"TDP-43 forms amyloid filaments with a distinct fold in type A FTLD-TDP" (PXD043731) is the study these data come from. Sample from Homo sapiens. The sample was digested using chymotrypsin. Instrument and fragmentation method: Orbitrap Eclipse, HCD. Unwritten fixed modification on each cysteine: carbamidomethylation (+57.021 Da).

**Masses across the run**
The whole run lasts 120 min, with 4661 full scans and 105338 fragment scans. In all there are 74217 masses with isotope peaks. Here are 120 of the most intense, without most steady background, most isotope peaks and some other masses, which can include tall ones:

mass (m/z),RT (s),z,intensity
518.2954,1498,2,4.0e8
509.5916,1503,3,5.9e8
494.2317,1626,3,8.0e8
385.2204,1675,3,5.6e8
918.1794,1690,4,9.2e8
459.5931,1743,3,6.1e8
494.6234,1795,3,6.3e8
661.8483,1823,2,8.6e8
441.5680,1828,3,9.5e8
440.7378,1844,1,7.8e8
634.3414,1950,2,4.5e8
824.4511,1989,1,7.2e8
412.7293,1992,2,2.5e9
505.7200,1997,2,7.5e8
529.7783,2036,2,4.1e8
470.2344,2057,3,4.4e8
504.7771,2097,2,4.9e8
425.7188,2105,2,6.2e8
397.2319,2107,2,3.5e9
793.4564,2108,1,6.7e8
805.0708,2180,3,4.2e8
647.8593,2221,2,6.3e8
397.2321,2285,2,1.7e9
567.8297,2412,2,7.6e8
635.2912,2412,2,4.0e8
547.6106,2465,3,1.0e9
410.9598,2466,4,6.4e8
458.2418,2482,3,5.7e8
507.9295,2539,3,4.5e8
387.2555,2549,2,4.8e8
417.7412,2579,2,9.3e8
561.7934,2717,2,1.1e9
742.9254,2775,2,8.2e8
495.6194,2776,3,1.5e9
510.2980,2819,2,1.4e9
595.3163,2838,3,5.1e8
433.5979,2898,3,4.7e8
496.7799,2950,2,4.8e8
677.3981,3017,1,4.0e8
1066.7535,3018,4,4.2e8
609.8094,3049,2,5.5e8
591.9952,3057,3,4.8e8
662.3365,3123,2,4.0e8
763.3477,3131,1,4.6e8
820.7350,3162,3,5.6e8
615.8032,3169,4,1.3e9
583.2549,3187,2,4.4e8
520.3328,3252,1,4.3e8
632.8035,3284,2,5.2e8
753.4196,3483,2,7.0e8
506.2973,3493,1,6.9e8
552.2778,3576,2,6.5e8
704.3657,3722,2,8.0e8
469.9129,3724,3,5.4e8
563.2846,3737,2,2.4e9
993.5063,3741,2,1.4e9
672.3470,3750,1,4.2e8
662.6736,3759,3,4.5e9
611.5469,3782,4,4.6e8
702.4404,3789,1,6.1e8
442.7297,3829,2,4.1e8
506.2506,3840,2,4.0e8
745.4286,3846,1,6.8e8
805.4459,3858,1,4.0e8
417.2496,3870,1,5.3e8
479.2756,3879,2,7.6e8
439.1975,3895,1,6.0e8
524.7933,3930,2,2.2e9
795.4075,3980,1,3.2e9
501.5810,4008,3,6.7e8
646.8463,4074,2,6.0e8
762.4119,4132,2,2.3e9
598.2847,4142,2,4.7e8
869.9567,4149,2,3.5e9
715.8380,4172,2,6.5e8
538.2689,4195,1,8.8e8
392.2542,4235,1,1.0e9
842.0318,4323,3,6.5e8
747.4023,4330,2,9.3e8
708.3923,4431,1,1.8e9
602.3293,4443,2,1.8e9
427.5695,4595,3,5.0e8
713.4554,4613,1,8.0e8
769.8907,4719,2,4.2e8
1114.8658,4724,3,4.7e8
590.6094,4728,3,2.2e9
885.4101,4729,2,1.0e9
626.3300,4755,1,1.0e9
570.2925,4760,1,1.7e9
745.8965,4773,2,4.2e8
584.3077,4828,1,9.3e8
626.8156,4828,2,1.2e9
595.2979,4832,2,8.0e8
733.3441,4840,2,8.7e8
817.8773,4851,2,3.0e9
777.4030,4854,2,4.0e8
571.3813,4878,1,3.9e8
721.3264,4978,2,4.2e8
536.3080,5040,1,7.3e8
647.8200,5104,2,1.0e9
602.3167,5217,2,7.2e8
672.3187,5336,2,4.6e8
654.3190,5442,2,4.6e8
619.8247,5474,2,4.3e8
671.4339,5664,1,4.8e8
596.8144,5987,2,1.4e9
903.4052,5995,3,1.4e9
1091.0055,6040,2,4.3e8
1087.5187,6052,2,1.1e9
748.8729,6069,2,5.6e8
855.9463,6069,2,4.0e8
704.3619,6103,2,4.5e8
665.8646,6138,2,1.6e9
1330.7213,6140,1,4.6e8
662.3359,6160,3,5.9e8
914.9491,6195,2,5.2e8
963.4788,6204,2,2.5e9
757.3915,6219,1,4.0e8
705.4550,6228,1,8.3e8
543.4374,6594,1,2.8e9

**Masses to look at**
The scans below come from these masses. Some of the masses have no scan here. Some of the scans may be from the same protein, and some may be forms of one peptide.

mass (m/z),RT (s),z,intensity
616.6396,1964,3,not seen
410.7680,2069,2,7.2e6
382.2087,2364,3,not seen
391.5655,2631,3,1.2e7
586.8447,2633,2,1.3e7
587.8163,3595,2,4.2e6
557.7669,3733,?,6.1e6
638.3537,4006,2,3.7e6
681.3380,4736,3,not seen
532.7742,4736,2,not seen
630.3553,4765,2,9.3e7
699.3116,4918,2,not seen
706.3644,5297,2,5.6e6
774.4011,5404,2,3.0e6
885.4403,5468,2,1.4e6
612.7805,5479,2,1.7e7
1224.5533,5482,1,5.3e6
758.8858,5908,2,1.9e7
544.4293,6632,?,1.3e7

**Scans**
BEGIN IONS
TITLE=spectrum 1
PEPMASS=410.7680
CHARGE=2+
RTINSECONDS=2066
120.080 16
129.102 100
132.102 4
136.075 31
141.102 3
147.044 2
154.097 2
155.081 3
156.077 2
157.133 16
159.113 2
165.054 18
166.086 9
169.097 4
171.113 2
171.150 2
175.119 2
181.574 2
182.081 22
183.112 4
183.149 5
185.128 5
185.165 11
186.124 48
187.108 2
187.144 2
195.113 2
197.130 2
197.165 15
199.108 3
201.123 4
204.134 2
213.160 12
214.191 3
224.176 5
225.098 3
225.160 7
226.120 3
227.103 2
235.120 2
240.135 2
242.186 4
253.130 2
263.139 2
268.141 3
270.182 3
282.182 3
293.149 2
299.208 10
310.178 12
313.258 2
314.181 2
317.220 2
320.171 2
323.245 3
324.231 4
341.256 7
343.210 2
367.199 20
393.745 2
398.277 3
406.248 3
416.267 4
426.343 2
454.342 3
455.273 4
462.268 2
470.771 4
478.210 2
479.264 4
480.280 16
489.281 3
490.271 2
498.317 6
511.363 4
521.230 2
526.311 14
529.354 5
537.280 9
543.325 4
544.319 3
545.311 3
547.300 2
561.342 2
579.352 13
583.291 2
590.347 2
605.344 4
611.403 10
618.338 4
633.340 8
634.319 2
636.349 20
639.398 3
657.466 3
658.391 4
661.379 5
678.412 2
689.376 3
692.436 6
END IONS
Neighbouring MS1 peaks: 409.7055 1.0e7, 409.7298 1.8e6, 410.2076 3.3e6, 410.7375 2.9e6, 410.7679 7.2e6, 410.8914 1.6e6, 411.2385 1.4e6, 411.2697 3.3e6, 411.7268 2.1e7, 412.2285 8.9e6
Potential peptides: {"KLVLGKY": 0.80, "KIVGIKY": 0.10}
The fragments do not clearly separate these candidates.
Marked peaks (best match):
182.081  y1
310.178  y2
367.199  y3
480.280  y4
579.352  y5
692.436  y6
242.186  b2
341.256  b3
454.342  b4
511.363  b5
293.149  y2-NH3
224.176  b2-H2O
225.160  b2-NH3
323.245  b3-H2O
324.231  b3-NH3
214.191  a2
313.258  a3
426.343  a4
270.182  internal-VLG
299.208  internal-LGK
398.277  internal-VLGK
136.075  imm. Y

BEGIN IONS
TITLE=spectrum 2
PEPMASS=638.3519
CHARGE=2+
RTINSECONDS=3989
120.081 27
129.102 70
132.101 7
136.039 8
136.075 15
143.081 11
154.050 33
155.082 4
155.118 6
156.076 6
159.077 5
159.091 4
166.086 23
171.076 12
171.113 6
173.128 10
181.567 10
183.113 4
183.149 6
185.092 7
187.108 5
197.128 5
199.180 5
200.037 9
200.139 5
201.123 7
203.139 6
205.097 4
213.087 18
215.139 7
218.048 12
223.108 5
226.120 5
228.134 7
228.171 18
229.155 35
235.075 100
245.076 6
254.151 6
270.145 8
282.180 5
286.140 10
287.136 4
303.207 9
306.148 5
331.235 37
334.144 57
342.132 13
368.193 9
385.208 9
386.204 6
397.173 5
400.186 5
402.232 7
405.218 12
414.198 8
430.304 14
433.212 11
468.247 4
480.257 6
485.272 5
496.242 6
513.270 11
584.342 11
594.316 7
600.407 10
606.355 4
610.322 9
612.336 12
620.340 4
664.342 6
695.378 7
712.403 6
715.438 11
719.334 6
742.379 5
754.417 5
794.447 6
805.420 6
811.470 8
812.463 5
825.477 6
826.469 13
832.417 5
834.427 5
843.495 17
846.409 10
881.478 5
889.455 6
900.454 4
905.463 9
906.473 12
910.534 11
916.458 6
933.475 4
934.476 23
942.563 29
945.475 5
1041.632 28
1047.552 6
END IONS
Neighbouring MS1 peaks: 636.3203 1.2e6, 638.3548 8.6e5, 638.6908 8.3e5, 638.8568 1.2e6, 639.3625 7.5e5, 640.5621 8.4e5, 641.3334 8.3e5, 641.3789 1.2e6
Potential peptides: {"SM(ox)VVQDGIVKAL": 0.99}
Marked peaks:
132.101  y1
203.139  y2
331.235  y3
430.304  y4
600.407  y6
715.438  y7
843.495  y8
942.563  y9
1041.632  y10
235.075  b2
334.144  b3
433.212  b4
846.409  b8
945.475  b9
825.477  y8-H2O
826.469  y8-NH3
171.076  b2-CH4SO
270.145  b3-CH4SO
881.478  b9-CH4SO
306.148  a3
405.218  a4
606.355  precursor-CH4SO++
286.140  internal-DGI
385.208  internal-DGIV
400.186  internal-VQDG
414.198  internal-QDGI

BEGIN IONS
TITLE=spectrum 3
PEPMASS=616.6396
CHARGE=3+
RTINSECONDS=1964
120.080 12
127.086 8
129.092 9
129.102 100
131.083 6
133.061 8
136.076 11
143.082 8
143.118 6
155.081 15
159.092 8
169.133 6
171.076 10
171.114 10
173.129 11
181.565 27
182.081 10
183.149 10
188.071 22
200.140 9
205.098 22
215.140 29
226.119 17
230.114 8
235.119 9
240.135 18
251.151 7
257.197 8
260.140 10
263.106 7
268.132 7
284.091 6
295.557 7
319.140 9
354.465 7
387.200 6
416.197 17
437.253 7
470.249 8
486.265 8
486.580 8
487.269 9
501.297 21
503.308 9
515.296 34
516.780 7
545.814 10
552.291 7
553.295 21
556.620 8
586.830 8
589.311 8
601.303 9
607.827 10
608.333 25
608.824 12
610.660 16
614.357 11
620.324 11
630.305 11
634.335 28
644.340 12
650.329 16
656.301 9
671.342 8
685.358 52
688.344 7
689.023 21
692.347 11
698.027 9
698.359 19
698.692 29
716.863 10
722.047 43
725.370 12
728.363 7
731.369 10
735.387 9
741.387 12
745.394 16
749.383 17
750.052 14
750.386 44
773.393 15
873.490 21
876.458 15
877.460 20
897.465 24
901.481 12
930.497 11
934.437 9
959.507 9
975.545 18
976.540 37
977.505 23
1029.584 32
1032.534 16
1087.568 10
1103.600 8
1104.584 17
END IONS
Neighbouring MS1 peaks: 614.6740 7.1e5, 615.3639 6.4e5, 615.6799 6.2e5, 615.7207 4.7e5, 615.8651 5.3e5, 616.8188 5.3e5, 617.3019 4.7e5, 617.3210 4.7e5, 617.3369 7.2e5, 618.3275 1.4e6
Potential peptides: {"RTEVKTQAGFADGAPHY": 0.60}
Marked peaks:
182.081  y1
319.140  y2
416.197  y3
731.369  y14++
387.200  b3
486.265  b4
614.357  b5
716.863  b14++
897.465  b8-NH3
120.080  imm. F
136.076  imm. Y

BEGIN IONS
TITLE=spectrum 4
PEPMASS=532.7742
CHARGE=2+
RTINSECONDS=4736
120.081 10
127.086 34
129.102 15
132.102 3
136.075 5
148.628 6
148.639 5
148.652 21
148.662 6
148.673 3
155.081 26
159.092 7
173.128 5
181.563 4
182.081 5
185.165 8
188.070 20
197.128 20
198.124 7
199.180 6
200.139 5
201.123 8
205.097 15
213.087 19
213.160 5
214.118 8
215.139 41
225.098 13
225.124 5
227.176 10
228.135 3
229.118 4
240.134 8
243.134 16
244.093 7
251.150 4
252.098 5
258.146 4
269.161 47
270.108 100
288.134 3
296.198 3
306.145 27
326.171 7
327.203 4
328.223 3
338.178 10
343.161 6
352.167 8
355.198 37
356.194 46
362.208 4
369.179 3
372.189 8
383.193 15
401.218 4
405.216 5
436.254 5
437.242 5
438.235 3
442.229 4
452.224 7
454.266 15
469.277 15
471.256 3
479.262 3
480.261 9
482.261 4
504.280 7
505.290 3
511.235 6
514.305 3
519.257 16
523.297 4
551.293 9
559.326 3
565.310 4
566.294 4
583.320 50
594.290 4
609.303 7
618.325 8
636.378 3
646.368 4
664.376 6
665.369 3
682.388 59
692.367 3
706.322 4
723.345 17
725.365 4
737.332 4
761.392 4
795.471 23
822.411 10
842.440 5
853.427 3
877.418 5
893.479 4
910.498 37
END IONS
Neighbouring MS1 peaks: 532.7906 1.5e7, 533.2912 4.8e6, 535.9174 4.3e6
Potential peptides: {"ELVNEKFW": 0.90}
Marked peaks:
205.097  y1
352.167  y2
480.261  y3
609.303  y4
723.345  y5
822.411  y6
243.134  b2
706.322  y5-NH3
225.124  b2-H2O
438.235  b4-H2O
842.440  b7-H2O
215.139  a2
120.081  imm. F
159.092  imm. W
Looks chimeric with: GPDLVNISHL (2+), giving y1 132.102, b2 155.081, y2 269.161, b3 270.108, y3 356.194, b4 383.193, y4 469.277, b5 482.261, y5 583.320, y6 682.388, y7 795.471, y8 910.498

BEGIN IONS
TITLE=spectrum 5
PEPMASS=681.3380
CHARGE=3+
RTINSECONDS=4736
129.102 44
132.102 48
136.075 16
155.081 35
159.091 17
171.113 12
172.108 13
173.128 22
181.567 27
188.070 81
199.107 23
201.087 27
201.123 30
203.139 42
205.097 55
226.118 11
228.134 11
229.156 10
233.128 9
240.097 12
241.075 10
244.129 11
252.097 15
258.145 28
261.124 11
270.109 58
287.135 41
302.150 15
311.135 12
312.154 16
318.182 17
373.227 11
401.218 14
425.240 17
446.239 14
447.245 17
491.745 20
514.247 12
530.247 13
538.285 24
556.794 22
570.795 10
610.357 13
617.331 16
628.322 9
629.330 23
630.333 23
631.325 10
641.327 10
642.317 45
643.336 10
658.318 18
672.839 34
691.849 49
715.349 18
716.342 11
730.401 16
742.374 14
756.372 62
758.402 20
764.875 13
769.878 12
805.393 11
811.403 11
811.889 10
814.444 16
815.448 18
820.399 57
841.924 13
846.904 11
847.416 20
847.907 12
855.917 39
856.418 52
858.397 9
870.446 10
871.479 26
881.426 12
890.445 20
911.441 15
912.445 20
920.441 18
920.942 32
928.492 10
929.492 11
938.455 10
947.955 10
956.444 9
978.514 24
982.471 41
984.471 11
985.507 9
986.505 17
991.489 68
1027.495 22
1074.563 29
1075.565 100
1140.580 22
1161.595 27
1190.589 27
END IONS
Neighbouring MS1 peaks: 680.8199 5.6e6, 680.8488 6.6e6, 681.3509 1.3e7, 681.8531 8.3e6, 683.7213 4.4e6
Potential peptides: {"TPGCSKTHLPGFVEQAEAL": 0.99}
Marked peaks:
132.102  y1
203.139  y2
199.107  b2
982.471  b9
491.745  b9++
642.317  b12++
691.849  b13++
756.372  b14++
820.399  b15++
855.917  b16++
920.441  b17++
514.247  y5-NH3
742.374  y7-NH3
811.403  b15-H2O++
811.889  b15-NH3++
846.904  b16-H2O++
847.416  b16-NH3++
911.441  b17-H2O++
171.113  a2
228.134  a3
302.150  internal-PGF
401.218  internal-PGFV
658.318  internal-PGFVEQ
856.418  b16++ isotope
920.942  b17++ isotope

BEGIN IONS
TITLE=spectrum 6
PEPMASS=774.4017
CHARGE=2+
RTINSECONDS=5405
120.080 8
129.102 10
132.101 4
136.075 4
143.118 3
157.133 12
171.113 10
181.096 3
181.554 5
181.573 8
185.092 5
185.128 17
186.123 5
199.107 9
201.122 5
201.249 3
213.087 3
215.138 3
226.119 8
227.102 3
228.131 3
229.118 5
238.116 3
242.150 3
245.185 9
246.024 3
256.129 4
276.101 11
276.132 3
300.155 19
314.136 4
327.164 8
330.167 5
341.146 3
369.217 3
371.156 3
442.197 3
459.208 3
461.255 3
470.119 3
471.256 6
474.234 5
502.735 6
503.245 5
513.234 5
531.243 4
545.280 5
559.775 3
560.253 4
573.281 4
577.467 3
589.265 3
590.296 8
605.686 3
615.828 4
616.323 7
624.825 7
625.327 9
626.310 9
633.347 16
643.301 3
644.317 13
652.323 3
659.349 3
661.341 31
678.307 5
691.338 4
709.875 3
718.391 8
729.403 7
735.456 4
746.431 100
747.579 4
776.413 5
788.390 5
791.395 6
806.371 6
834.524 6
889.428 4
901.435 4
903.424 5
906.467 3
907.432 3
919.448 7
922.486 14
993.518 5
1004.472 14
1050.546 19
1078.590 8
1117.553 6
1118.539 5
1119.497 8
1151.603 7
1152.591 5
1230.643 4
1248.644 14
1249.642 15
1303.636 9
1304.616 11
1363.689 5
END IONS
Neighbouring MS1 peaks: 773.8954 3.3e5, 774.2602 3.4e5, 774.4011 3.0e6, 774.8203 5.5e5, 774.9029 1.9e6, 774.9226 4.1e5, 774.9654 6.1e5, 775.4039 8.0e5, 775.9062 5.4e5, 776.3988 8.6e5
Potential peptides: {"LADPTGAFGKETDLL": 0.99}
Marked peaks:
132.101  y1
245.185  y2
461.255  y4
590.296  y5
718.391  y6
922.486  y8
993.518  y9
1050.546  y10
1151.603  y11
1248.644  y12
624.825  y12++
1363.689  y13
185.128  b2
300.155  b3
626.310  b7
1303.636  b13
652.323  b13++
1230.643  y12-H2O
615.828  y12-H2O++
616.323  y12-NH3++
643.301  b13-H2O++
157.133  a2
238.116  internal-PTG-H2O
256.129  internal-PTG
276.132  internal-GAF
314.136  internal-DPT
327.164  internal-PTGA
330.167  internal-TDL
371.156  internal-DPTG
459.208  internal-ETDL
474.234  internal-PTGAF
120.080  imm. F
625.327  y12++ isotope
1249.642  y12 isotope

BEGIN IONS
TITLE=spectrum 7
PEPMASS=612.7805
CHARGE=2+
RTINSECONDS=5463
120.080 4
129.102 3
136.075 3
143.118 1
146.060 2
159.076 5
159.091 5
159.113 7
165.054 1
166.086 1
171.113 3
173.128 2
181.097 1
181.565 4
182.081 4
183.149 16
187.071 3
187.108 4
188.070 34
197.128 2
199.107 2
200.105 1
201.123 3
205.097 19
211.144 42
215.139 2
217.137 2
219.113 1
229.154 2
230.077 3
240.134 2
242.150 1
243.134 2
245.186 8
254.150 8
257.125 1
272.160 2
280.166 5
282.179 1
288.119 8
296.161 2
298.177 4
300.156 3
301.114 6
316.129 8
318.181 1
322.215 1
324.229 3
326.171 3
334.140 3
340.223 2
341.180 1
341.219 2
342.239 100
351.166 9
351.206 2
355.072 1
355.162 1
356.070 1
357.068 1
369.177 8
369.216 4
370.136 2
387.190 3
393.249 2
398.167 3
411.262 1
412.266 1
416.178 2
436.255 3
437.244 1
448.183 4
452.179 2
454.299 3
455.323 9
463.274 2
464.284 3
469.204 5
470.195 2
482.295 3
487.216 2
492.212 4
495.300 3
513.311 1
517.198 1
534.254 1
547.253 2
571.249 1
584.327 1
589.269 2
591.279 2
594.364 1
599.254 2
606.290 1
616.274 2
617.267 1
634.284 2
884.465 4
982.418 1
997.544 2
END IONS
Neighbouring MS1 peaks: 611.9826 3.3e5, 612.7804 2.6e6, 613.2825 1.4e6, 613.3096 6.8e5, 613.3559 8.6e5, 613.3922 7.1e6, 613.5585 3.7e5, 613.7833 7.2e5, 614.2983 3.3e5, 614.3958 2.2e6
Potential peptides: {"SVNDAFVTGEW": 0.99}
Marked peaks:
205.097  y1
334.140  y2
492.212  y4
591.279  y5
187.108  b2
416.178  b4
487.216  b5
634.284  b6
316.129  y2-H2O
398.167  b4-H2O
469.204  b5-H2O
470.195  b5-NH3
616.274  b6-H2O
159.113  a2
606.290  a6
120.080  imm. F
159.091  imm. W

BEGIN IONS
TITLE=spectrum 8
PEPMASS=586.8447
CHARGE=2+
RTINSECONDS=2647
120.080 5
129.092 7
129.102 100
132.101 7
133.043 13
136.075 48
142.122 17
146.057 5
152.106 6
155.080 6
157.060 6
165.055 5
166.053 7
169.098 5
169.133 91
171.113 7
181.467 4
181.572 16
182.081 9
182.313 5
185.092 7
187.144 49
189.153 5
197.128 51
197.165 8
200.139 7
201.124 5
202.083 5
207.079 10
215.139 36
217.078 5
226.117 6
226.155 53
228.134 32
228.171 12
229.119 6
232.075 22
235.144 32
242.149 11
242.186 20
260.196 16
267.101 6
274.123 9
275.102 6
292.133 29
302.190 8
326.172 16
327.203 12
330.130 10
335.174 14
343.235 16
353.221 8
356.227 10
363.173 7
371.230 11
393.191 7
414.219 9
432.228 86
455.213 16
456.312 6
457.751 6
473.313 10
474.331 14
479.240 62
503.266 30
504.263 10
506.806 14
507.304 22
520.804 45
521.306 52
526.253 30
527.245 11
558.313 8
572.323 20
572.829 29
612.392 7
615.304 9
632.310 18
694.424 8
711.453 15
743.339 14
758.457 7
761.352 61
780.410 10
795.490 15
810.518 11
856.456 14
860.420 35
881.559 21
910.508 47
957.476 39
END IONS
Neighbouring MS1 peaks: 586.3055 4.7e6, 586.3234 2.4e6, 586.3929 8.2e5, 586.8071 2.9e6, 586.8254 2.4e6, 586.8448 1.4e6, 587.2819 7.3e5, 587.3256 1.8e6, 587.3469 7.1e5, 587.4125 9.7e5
Potential peptides: {"KAKGVQVVACL": 0.90}
Marked peaks:
132.101  y1
292.133  y2
363.173  y3
200.139  b2
612.392  b6
711.453  b7
356.227  b7++
810.518  b8
881.559  b9
521.306  b10++
274.123  y2-H2O
694.424  b7-NH3
133.043  imm. C(cam)

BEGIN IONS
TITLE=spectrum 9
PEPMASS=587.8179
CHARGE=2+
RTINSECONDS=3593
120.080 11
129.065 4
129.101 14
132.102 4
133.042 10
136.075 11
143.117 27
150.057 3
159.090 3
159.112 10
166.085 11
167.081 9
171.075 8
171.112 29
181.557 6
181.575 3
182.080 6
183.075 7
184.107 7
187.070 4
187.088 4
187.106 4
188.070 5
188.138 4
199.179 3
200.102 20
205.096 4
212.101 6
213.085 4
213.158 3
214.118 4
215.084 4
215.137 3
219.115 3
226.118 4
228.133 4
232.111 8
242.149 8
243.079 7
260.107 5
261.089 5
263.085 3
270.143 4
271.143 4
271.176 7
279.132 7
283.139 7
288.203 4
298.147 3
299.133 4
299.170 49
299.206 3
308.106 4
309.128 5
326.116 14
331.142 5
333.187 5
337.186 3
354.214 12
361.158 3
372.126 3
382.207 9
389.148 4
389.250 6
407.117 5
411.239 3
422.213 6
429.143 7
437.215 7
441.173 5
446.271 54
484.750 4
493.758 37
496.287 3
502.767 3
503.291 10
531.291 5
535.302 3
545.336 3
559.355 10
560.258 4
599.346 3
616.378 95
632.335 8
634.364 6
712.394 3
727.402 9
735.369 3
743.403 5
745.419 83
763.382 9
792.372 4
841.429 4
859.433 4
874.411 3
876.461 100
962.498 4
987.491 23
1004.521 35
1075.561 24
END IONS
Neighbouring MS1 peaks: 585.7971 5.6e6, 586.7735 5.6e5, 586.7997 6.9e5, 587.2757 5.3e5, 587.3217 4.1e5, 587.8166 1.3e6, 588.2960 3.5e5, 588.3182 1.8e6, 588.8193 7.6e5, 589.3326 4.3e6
Potential peptides: {"VAQMEGLGTRL": 0.99}
Marked peaks:
132.102  y1
288.203  y2
389.250  y3
446.271  y4
559.355  y5
616.378  y6
745.419  y7
876.461  y8
1004.521  y9
502.767  y9++
1075.561  y10
171.112  b2
299.170  b3
599.346  y6-NH3
727.402  y7-H2O
859.433  y8-NH3
987.491  y9-NH3
493.758  y9-H2O++
143.117  a2
271.176  a3
187.070  internal-EG
200.102  internal-AQ
228.133  internal-GLG
232.111  internal-QM-CO
243.079  internal-ME-H2O
260.107  internal-QM
261.089  internal-ME
331.142  internal-AQM
389.148  internal-QME

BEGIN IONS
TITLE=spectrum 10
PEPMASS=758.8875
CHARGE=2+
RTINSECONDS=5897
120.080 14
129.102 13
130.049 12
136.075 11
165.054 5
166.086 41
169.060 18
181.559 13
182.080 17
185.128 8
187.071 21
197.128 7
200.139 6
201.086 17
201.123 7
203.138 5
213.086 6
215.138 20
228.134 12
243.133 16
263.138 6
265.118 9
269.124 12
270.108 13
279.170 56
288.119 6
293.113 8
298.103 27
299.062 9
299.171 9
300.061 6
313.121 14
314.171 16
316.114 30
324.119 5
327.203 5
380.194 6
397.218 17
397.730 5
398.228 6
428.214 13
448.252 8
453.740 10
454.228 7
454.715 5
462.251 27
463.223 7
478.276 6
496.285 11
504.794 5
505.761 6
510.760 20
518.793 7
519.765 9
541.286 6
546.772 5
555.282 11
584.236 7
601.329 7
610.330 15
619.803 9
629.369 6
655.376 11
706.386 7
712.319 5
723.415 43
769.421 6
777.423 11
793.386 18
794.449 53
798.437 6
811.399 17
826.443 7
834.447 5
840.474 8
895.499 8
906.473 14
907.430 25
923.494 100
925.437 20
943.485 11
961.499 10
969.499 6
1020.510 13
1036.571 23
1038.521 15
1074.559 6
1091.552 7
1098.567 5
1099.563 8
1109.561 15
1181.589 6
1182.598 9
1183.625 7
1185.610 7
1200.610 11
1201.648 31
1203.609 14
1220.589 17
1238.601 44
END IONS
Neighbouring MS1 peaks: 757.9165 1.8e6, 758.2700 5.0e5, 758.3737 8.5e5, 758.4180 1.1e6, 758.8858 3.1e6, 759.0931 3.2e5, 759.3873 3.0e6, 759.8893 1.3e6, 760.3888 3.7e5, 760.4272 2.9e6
Potential peptides: {"EGEPGNKVNLAELF": 0.99}
Marked peaks:
166.086  y1
279.170  y2
706.386  y6
1201.648  y11
601.329  y11++
187.071  b2
316.114  b3
584.236  b6
712.319  b7
811.399  b8
925.437  b9
463.223  b9++
1038.521  b10
519.765  b10++
1109.561  b11
555.282  b11++
1238.601  b12
619.803  b12++
169.060  b2-H2O
298.103  b3-H2O
793.386  b8-H2O
907.430  b9-H2O
454.715  b9-NH3++
1020.510  b10-H2O
510.760  b10-H2O++
1091.552  b11-H2O
546.772  b11-NH3++
1220.589  b12-H2O
288.119  a3
269.124  internal-PGN
299.171  internal-NLA
314.171  internal-LAE
327.203  internal-VNL
397.218  internal-PGNK
428.214  internal-NLAE
496.285  internal-PGNKV
610.330  internal-PGNKVN
120.080  imm. F

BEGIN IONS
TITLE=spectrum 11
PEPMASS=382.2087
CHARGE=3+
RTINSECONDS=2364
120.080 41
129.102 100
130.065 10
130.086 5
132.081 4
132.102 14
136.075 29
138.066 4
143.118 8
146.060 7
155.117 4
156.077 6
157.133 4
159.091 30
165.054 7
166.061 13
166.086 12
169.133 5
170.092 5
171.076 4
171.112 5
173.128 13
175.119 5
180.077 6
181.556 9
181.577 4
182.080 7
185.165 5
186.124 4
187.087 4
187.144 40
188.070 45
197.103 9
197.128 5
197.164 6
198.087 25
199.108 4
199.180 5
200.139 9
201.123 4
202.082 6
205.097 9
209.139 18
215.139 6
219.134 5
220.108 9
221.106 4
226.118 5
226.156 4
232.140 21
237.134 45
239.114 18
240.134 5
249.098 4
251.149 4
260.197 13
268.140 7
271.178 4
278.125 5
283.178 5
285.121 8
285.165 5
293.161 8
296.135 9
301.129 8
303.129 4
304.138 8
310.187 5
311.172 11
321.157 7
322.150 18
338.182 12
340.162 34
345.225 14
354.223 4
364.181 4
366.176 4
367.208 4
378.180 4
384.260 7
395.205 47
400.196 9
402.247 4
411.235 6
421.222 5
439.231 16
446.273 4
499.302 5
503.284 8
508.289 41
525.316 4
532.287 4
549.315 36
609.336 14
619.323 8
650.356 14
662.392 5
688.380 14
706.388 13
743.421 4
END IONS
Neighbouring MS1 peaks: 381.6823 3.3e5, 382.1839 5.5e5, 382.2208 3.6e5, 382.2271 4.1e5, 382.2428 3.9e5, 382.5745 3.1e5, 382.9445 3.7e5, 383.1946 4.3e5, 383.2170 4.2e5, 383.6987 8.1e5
Potential peptides: {"TTHVPTLGRY": 0.99}
Marked peaks:
182.080  y1
338.182  y2
395.205  y3
508.289  y4
609.336  y5
706.388  y6
340.162  b3
439.231  b4
321.157  y2-NH3
378.180  y3-NH3
688.380  y6-H2O
322.150  b3-H2O
421.222  b4-H2O
619.323  b6-H2O
411.235  a4
525.316  internal-PTLGR
136.075  imm. Y

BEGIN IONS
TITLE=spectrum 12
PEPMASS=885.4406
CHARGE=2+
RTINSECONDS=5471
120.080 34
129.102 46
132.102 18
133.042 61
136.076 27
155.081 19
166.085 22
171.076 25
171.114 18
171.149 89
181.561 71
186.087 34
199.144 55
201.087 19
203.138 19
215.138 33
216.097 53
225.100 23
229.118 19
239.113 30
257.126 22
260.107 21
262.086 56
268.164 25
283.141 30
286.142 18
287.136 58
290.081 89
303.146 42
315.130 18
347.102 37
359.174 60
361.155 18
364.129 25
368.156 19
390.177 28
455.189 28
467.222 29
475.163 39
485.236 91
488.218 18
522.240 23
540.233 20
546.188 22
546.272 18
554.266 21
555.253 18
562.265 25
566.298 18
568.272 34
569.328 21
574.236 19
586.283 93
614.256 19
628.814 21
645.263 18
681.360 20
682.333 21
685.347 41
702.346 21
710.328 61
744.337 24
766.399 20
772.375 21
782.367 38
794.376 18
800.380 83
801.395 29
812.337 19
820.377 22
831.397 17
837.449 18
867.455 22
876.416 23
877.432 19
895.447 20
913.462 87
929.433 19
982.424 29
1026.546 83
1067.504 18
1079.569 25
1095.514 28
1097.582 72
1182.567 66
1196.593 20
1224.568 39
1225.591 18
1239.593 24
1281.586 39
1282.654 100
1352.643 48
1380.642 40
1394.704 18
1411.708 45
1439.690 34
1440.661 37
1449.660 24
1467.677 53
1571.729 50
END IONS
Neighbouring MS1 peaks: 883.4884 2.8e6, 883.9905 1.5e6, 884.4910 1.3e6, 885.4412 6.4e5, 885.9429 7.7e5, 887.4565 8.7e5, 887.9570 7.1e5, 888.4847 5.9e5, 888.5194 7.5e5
Potential peptides: {"VVCEGQALLDVTHSEL": 0.99}
Marked peaks:
132.102  y1
485.236  y4
586.283  y5
685.347  y6
800.380  y7
913.462  y8
1026.546  y9
1097.582  y10
1282.654  y12
1411.708  y13
1571.729  y14
199.144  b2
359.174  b3
488.218  b4
744.337  b7
467.222  y4-H2O
568.272  y5-H2O
782.367  y7-H2O
895.447  y8-H2O
1079.569  y10-H2O
171.149  a2
257.126  internal-GQA
315.130  internal-EGQ
347.102  internal-CEG
455.189  internal-THSE
475.163  internal-CEGQ
133.042  imm. C(cam)

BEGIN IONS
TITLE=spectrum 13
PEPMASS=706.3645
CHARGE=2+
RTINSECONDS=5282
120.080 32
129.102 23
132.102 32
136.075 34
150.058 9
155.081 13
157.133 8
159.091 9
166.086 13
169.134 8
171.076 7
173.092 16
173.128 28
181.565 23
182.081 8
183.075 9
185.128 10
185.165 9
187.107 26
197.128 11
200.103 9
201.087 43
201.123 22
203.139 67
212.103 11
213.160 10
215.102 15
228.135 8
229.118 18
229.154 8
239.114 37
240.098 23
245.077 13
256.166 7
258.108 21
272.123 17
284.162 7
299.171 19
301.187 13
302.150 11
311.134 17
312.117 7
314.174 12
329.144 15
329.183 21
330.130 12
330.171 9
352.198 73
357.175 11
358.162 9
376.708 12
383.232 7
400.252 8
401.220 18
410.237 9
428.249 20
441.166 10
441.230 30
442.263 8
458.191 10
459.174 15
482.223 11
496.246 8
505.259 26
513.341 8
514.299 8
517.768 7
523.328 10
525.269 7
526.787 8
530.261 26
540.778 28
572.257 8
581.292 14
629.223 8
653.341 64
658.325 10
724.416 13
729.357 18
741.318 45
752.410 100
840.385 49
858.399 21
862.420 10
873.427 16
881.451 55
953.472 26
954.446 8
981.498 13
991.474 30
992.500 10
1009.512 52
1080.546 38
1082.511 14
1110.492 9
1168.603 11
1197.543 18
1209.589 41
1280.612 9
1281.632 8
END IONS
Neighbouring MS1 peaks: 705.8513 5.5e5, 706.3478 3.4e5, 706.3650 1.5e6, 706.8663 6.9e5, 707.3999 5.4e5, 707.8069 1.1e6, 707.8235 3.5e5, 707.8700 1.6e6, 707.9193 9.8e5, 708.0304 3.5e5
Relative to scan 5, this peptide measures about 630.28 Da lighter. Recurring here: that scan's y1 and y2. Moved by the same mass, divided by the ion's charge: that scan's b9 to 352.198 (b3 here), b13++ to 376.708 (b7++ here), b14++ to 441.230 (b8++ here), b15++ to 505.259 (b9++ here), b16++ to 540.778 (b10++ here).
Potential peptides: {"THLPGFVEQAEAL": 0.99}
Marked peaks:
132.102  y1
203.139  y2
239.114  b2
352.198  b3
653.341  b6
752.410  b7
376.708  b7++
881.451  b8
441.230  b8++
1009.512  b9
505.259  b9++
1080.546  b10
540.778  b10++
1209.589  b11
185.128  y2-H2O
314.174  y3-H2O
724.416  a7
272.123  internal-AEA
302.150  internal-PGF
311.134  internal-EQA-H2O
329.144  internal-EQA
357.175  internal-VEQ
401.220  internal-PGFV
458.191  internal-EQAE
530.261  internal-PGFVE
120.080  imm. F

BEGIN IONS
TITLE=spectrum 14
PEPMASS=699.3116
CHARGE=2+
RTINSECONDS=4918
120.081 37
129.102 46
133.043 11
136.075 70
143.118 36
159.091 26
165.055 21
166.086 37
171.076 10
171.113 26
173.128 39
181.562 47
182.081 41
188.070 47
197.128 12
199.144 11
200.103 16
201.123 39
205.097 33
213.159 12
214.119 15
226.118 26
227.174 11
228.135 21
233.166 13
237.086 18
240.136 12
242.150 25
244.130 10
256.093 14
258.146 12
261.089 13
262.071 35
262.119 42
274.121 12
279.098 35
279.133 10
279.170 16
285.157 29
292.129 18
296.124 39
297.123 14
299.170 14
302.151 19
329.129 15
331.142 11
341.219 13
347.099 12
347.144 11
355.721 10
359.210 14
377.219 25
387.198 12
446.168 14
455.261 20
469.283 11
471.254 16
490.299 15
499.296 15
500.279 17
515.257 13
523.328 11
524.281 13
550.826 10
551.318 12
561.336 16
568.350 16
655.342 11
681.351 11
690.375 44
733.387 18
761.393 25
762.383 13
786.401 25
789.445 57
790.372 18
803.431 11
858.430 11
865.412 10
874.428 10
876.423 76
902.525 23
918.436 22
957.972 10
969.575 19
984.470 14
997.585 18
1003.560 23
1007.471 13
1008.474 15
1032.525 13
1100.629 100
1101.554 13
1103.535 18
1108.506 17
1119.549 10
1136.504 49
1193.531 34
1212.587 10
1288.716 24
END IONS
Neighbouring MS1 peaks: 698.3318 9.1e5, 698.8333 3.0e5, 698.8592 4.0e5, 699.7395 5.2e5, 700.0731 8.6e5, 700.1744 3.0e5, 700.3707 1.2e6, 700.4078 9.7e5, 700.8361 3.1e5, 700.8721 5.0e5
Potential peptides: {"TRQEFVDMEGW": 0.98}
Marked peaks:
205.097  y1
262.119  y2
515.257  b4
761.393  b6
876.423  b7
1007.471  b8
1136.504  b9
1193.531  b10
1108.506  a9
120.081  imm. F
159.091  imm. W
1008.474  b8 isotope

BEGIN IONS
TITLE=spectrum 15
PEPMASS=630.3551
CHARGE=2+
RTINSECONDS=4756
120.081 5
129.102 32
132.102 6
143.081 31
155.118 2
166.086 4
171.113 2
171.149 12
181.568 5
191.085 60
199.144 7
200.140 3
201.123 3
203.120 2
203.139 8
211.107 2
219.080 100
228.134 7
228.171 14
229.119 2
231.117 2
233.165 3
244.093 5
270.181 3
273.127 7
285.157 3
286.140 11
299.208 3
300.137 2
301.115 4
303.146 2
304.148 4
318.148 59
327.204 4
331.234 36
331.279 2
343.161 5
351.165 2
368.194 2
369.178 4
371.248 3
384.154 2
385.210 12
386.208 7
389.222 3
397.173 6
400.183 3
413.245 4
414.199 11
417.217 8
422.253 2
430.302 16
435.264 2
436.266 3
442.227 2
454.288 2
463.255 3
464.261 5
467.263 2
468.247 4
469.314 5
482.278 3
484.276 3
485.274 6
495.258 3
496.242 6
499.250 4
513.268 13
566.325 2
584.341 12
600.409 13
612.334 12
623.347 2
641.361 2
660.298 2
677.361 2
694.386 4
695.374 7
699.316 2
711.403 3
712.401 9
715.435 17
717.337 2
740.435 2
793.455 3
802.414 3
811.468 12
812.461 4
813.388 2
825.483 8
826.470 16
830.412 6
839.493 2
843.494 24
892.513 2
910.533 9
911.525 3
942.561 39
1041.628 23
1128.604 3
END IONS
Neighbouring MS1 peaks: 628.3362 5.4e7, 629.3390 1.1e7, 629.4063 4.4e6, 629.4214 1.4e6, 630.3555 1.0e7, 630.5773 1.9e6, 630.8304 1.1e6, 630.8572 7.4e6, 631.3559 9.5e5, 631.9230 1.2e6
Compared with scan 2, this peptide measures about 15.99 Da lighter. Recurring here: that scan's y2, y3, y4, y6, y7, y8, y9 and y10. Shifted by that mass: scan 2's b2 to 219.080, b3 to 318.148, b4 to 417.217, b8 to 830.412.
Potential peptides: {"SMVVQDGIVKAL": 0.99}
Marked peaks:
132.102  y1
203.139  y2
331.234  y3
430.302  y4
600.409  y6
715.435  y7
843.494  y8
422.253  y8++
942.561  y9
1041.628  y10
219.080  b2
318.148  b3
417.217  b4
660.298  b6
830.412  b8
1128.604  b11
825.483  y8-H2O
826.470  y8-NH3
413.245  y8-H2O++
300.137  b3-H2O
699.316  b7-H2O
813.388  b8-NH3
191.085  a2
389.222  a4
802.414  a8
171.113  internal-GI
171.149  internal-VV-CO
199.144  internal-VV
200.140  internal-KA
203.120  internal-MV-CO
228.134  internal-VQ
228.171  internal-VK
231.117  internal-MV
244.093  internal-QD
270.181  internal-GIV
286.140  internal-DGI
299.208  internal-VKA
301.115  internal-QDG
327.204  internal-VVQ
343.161  internal-VQD
385.210  internal-DGIV
400.183  internal-VQDG
414.199  internal-QDGI
442.227  internal-VVQD

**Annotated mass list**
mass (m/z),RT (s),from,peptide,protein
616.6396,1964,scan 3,RTEVKTQAGFADGAPHY (uncertain),"LAMA5, if the peptide is right"
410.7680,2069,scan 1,KLVLGKY (uncertain),-
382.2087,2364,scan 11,TTHVPTLGRY,LAMA5
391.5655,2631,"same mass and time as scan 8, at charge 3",KAKGVQVVACL,PRDX5
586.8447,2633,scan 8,KAKGVQVVACL,PRDX5
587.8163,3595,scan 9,VAQMEGLGTRL,LAMA5
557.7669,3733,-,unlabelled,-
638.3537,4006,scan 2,SM(ox)VVQDGIVKAL,PRDX5
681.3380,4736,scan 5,TPGCSKTHLPGFVEQAEAL,PRDX5
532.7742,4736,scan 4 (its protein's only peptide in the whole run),ELVNEKFW,RING1 (rests on one peptide)
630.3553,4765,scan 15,SMVVQDGIVKAL,PRDX5
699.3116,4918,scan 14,TRQEFVDMEGW,LAMA5
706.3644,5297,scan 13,THLPGFVEQAEAL,PRDX5
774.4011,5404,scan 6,LADPTGAFGKETDLL,PRDX5
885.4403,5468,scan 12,VVCEGQALLDVTHSEL,LAMA5
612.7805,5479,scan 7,SVNDAFVTGEW,PRDX5
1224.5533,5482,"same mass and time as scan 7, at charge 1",SVNDAFVTGEW,PRDX5
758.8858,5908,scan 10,EGEPGNKVNLAELF,PRDX5
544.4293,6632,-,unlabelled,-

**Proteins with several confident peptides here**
- Scans 2, 5, 6, 7, 8, 10, 13 and 15: 7 peptides of Peroxiredoxin-5, mitochondrial (PRDX5, P30044). These scans cover residues 69-82, 97-137, 150-164 and 182-193 of its 214 residues.
- Scans 9, 11, 12 and 14: 4 peptides of Laminin subunit alpha-5 (LAMA5, O15230). These scans cover residues 1290-1299, 1344-1359, 1643-1653 and 3402-3412 of its 3695 residues. Scan 3 may belong here too.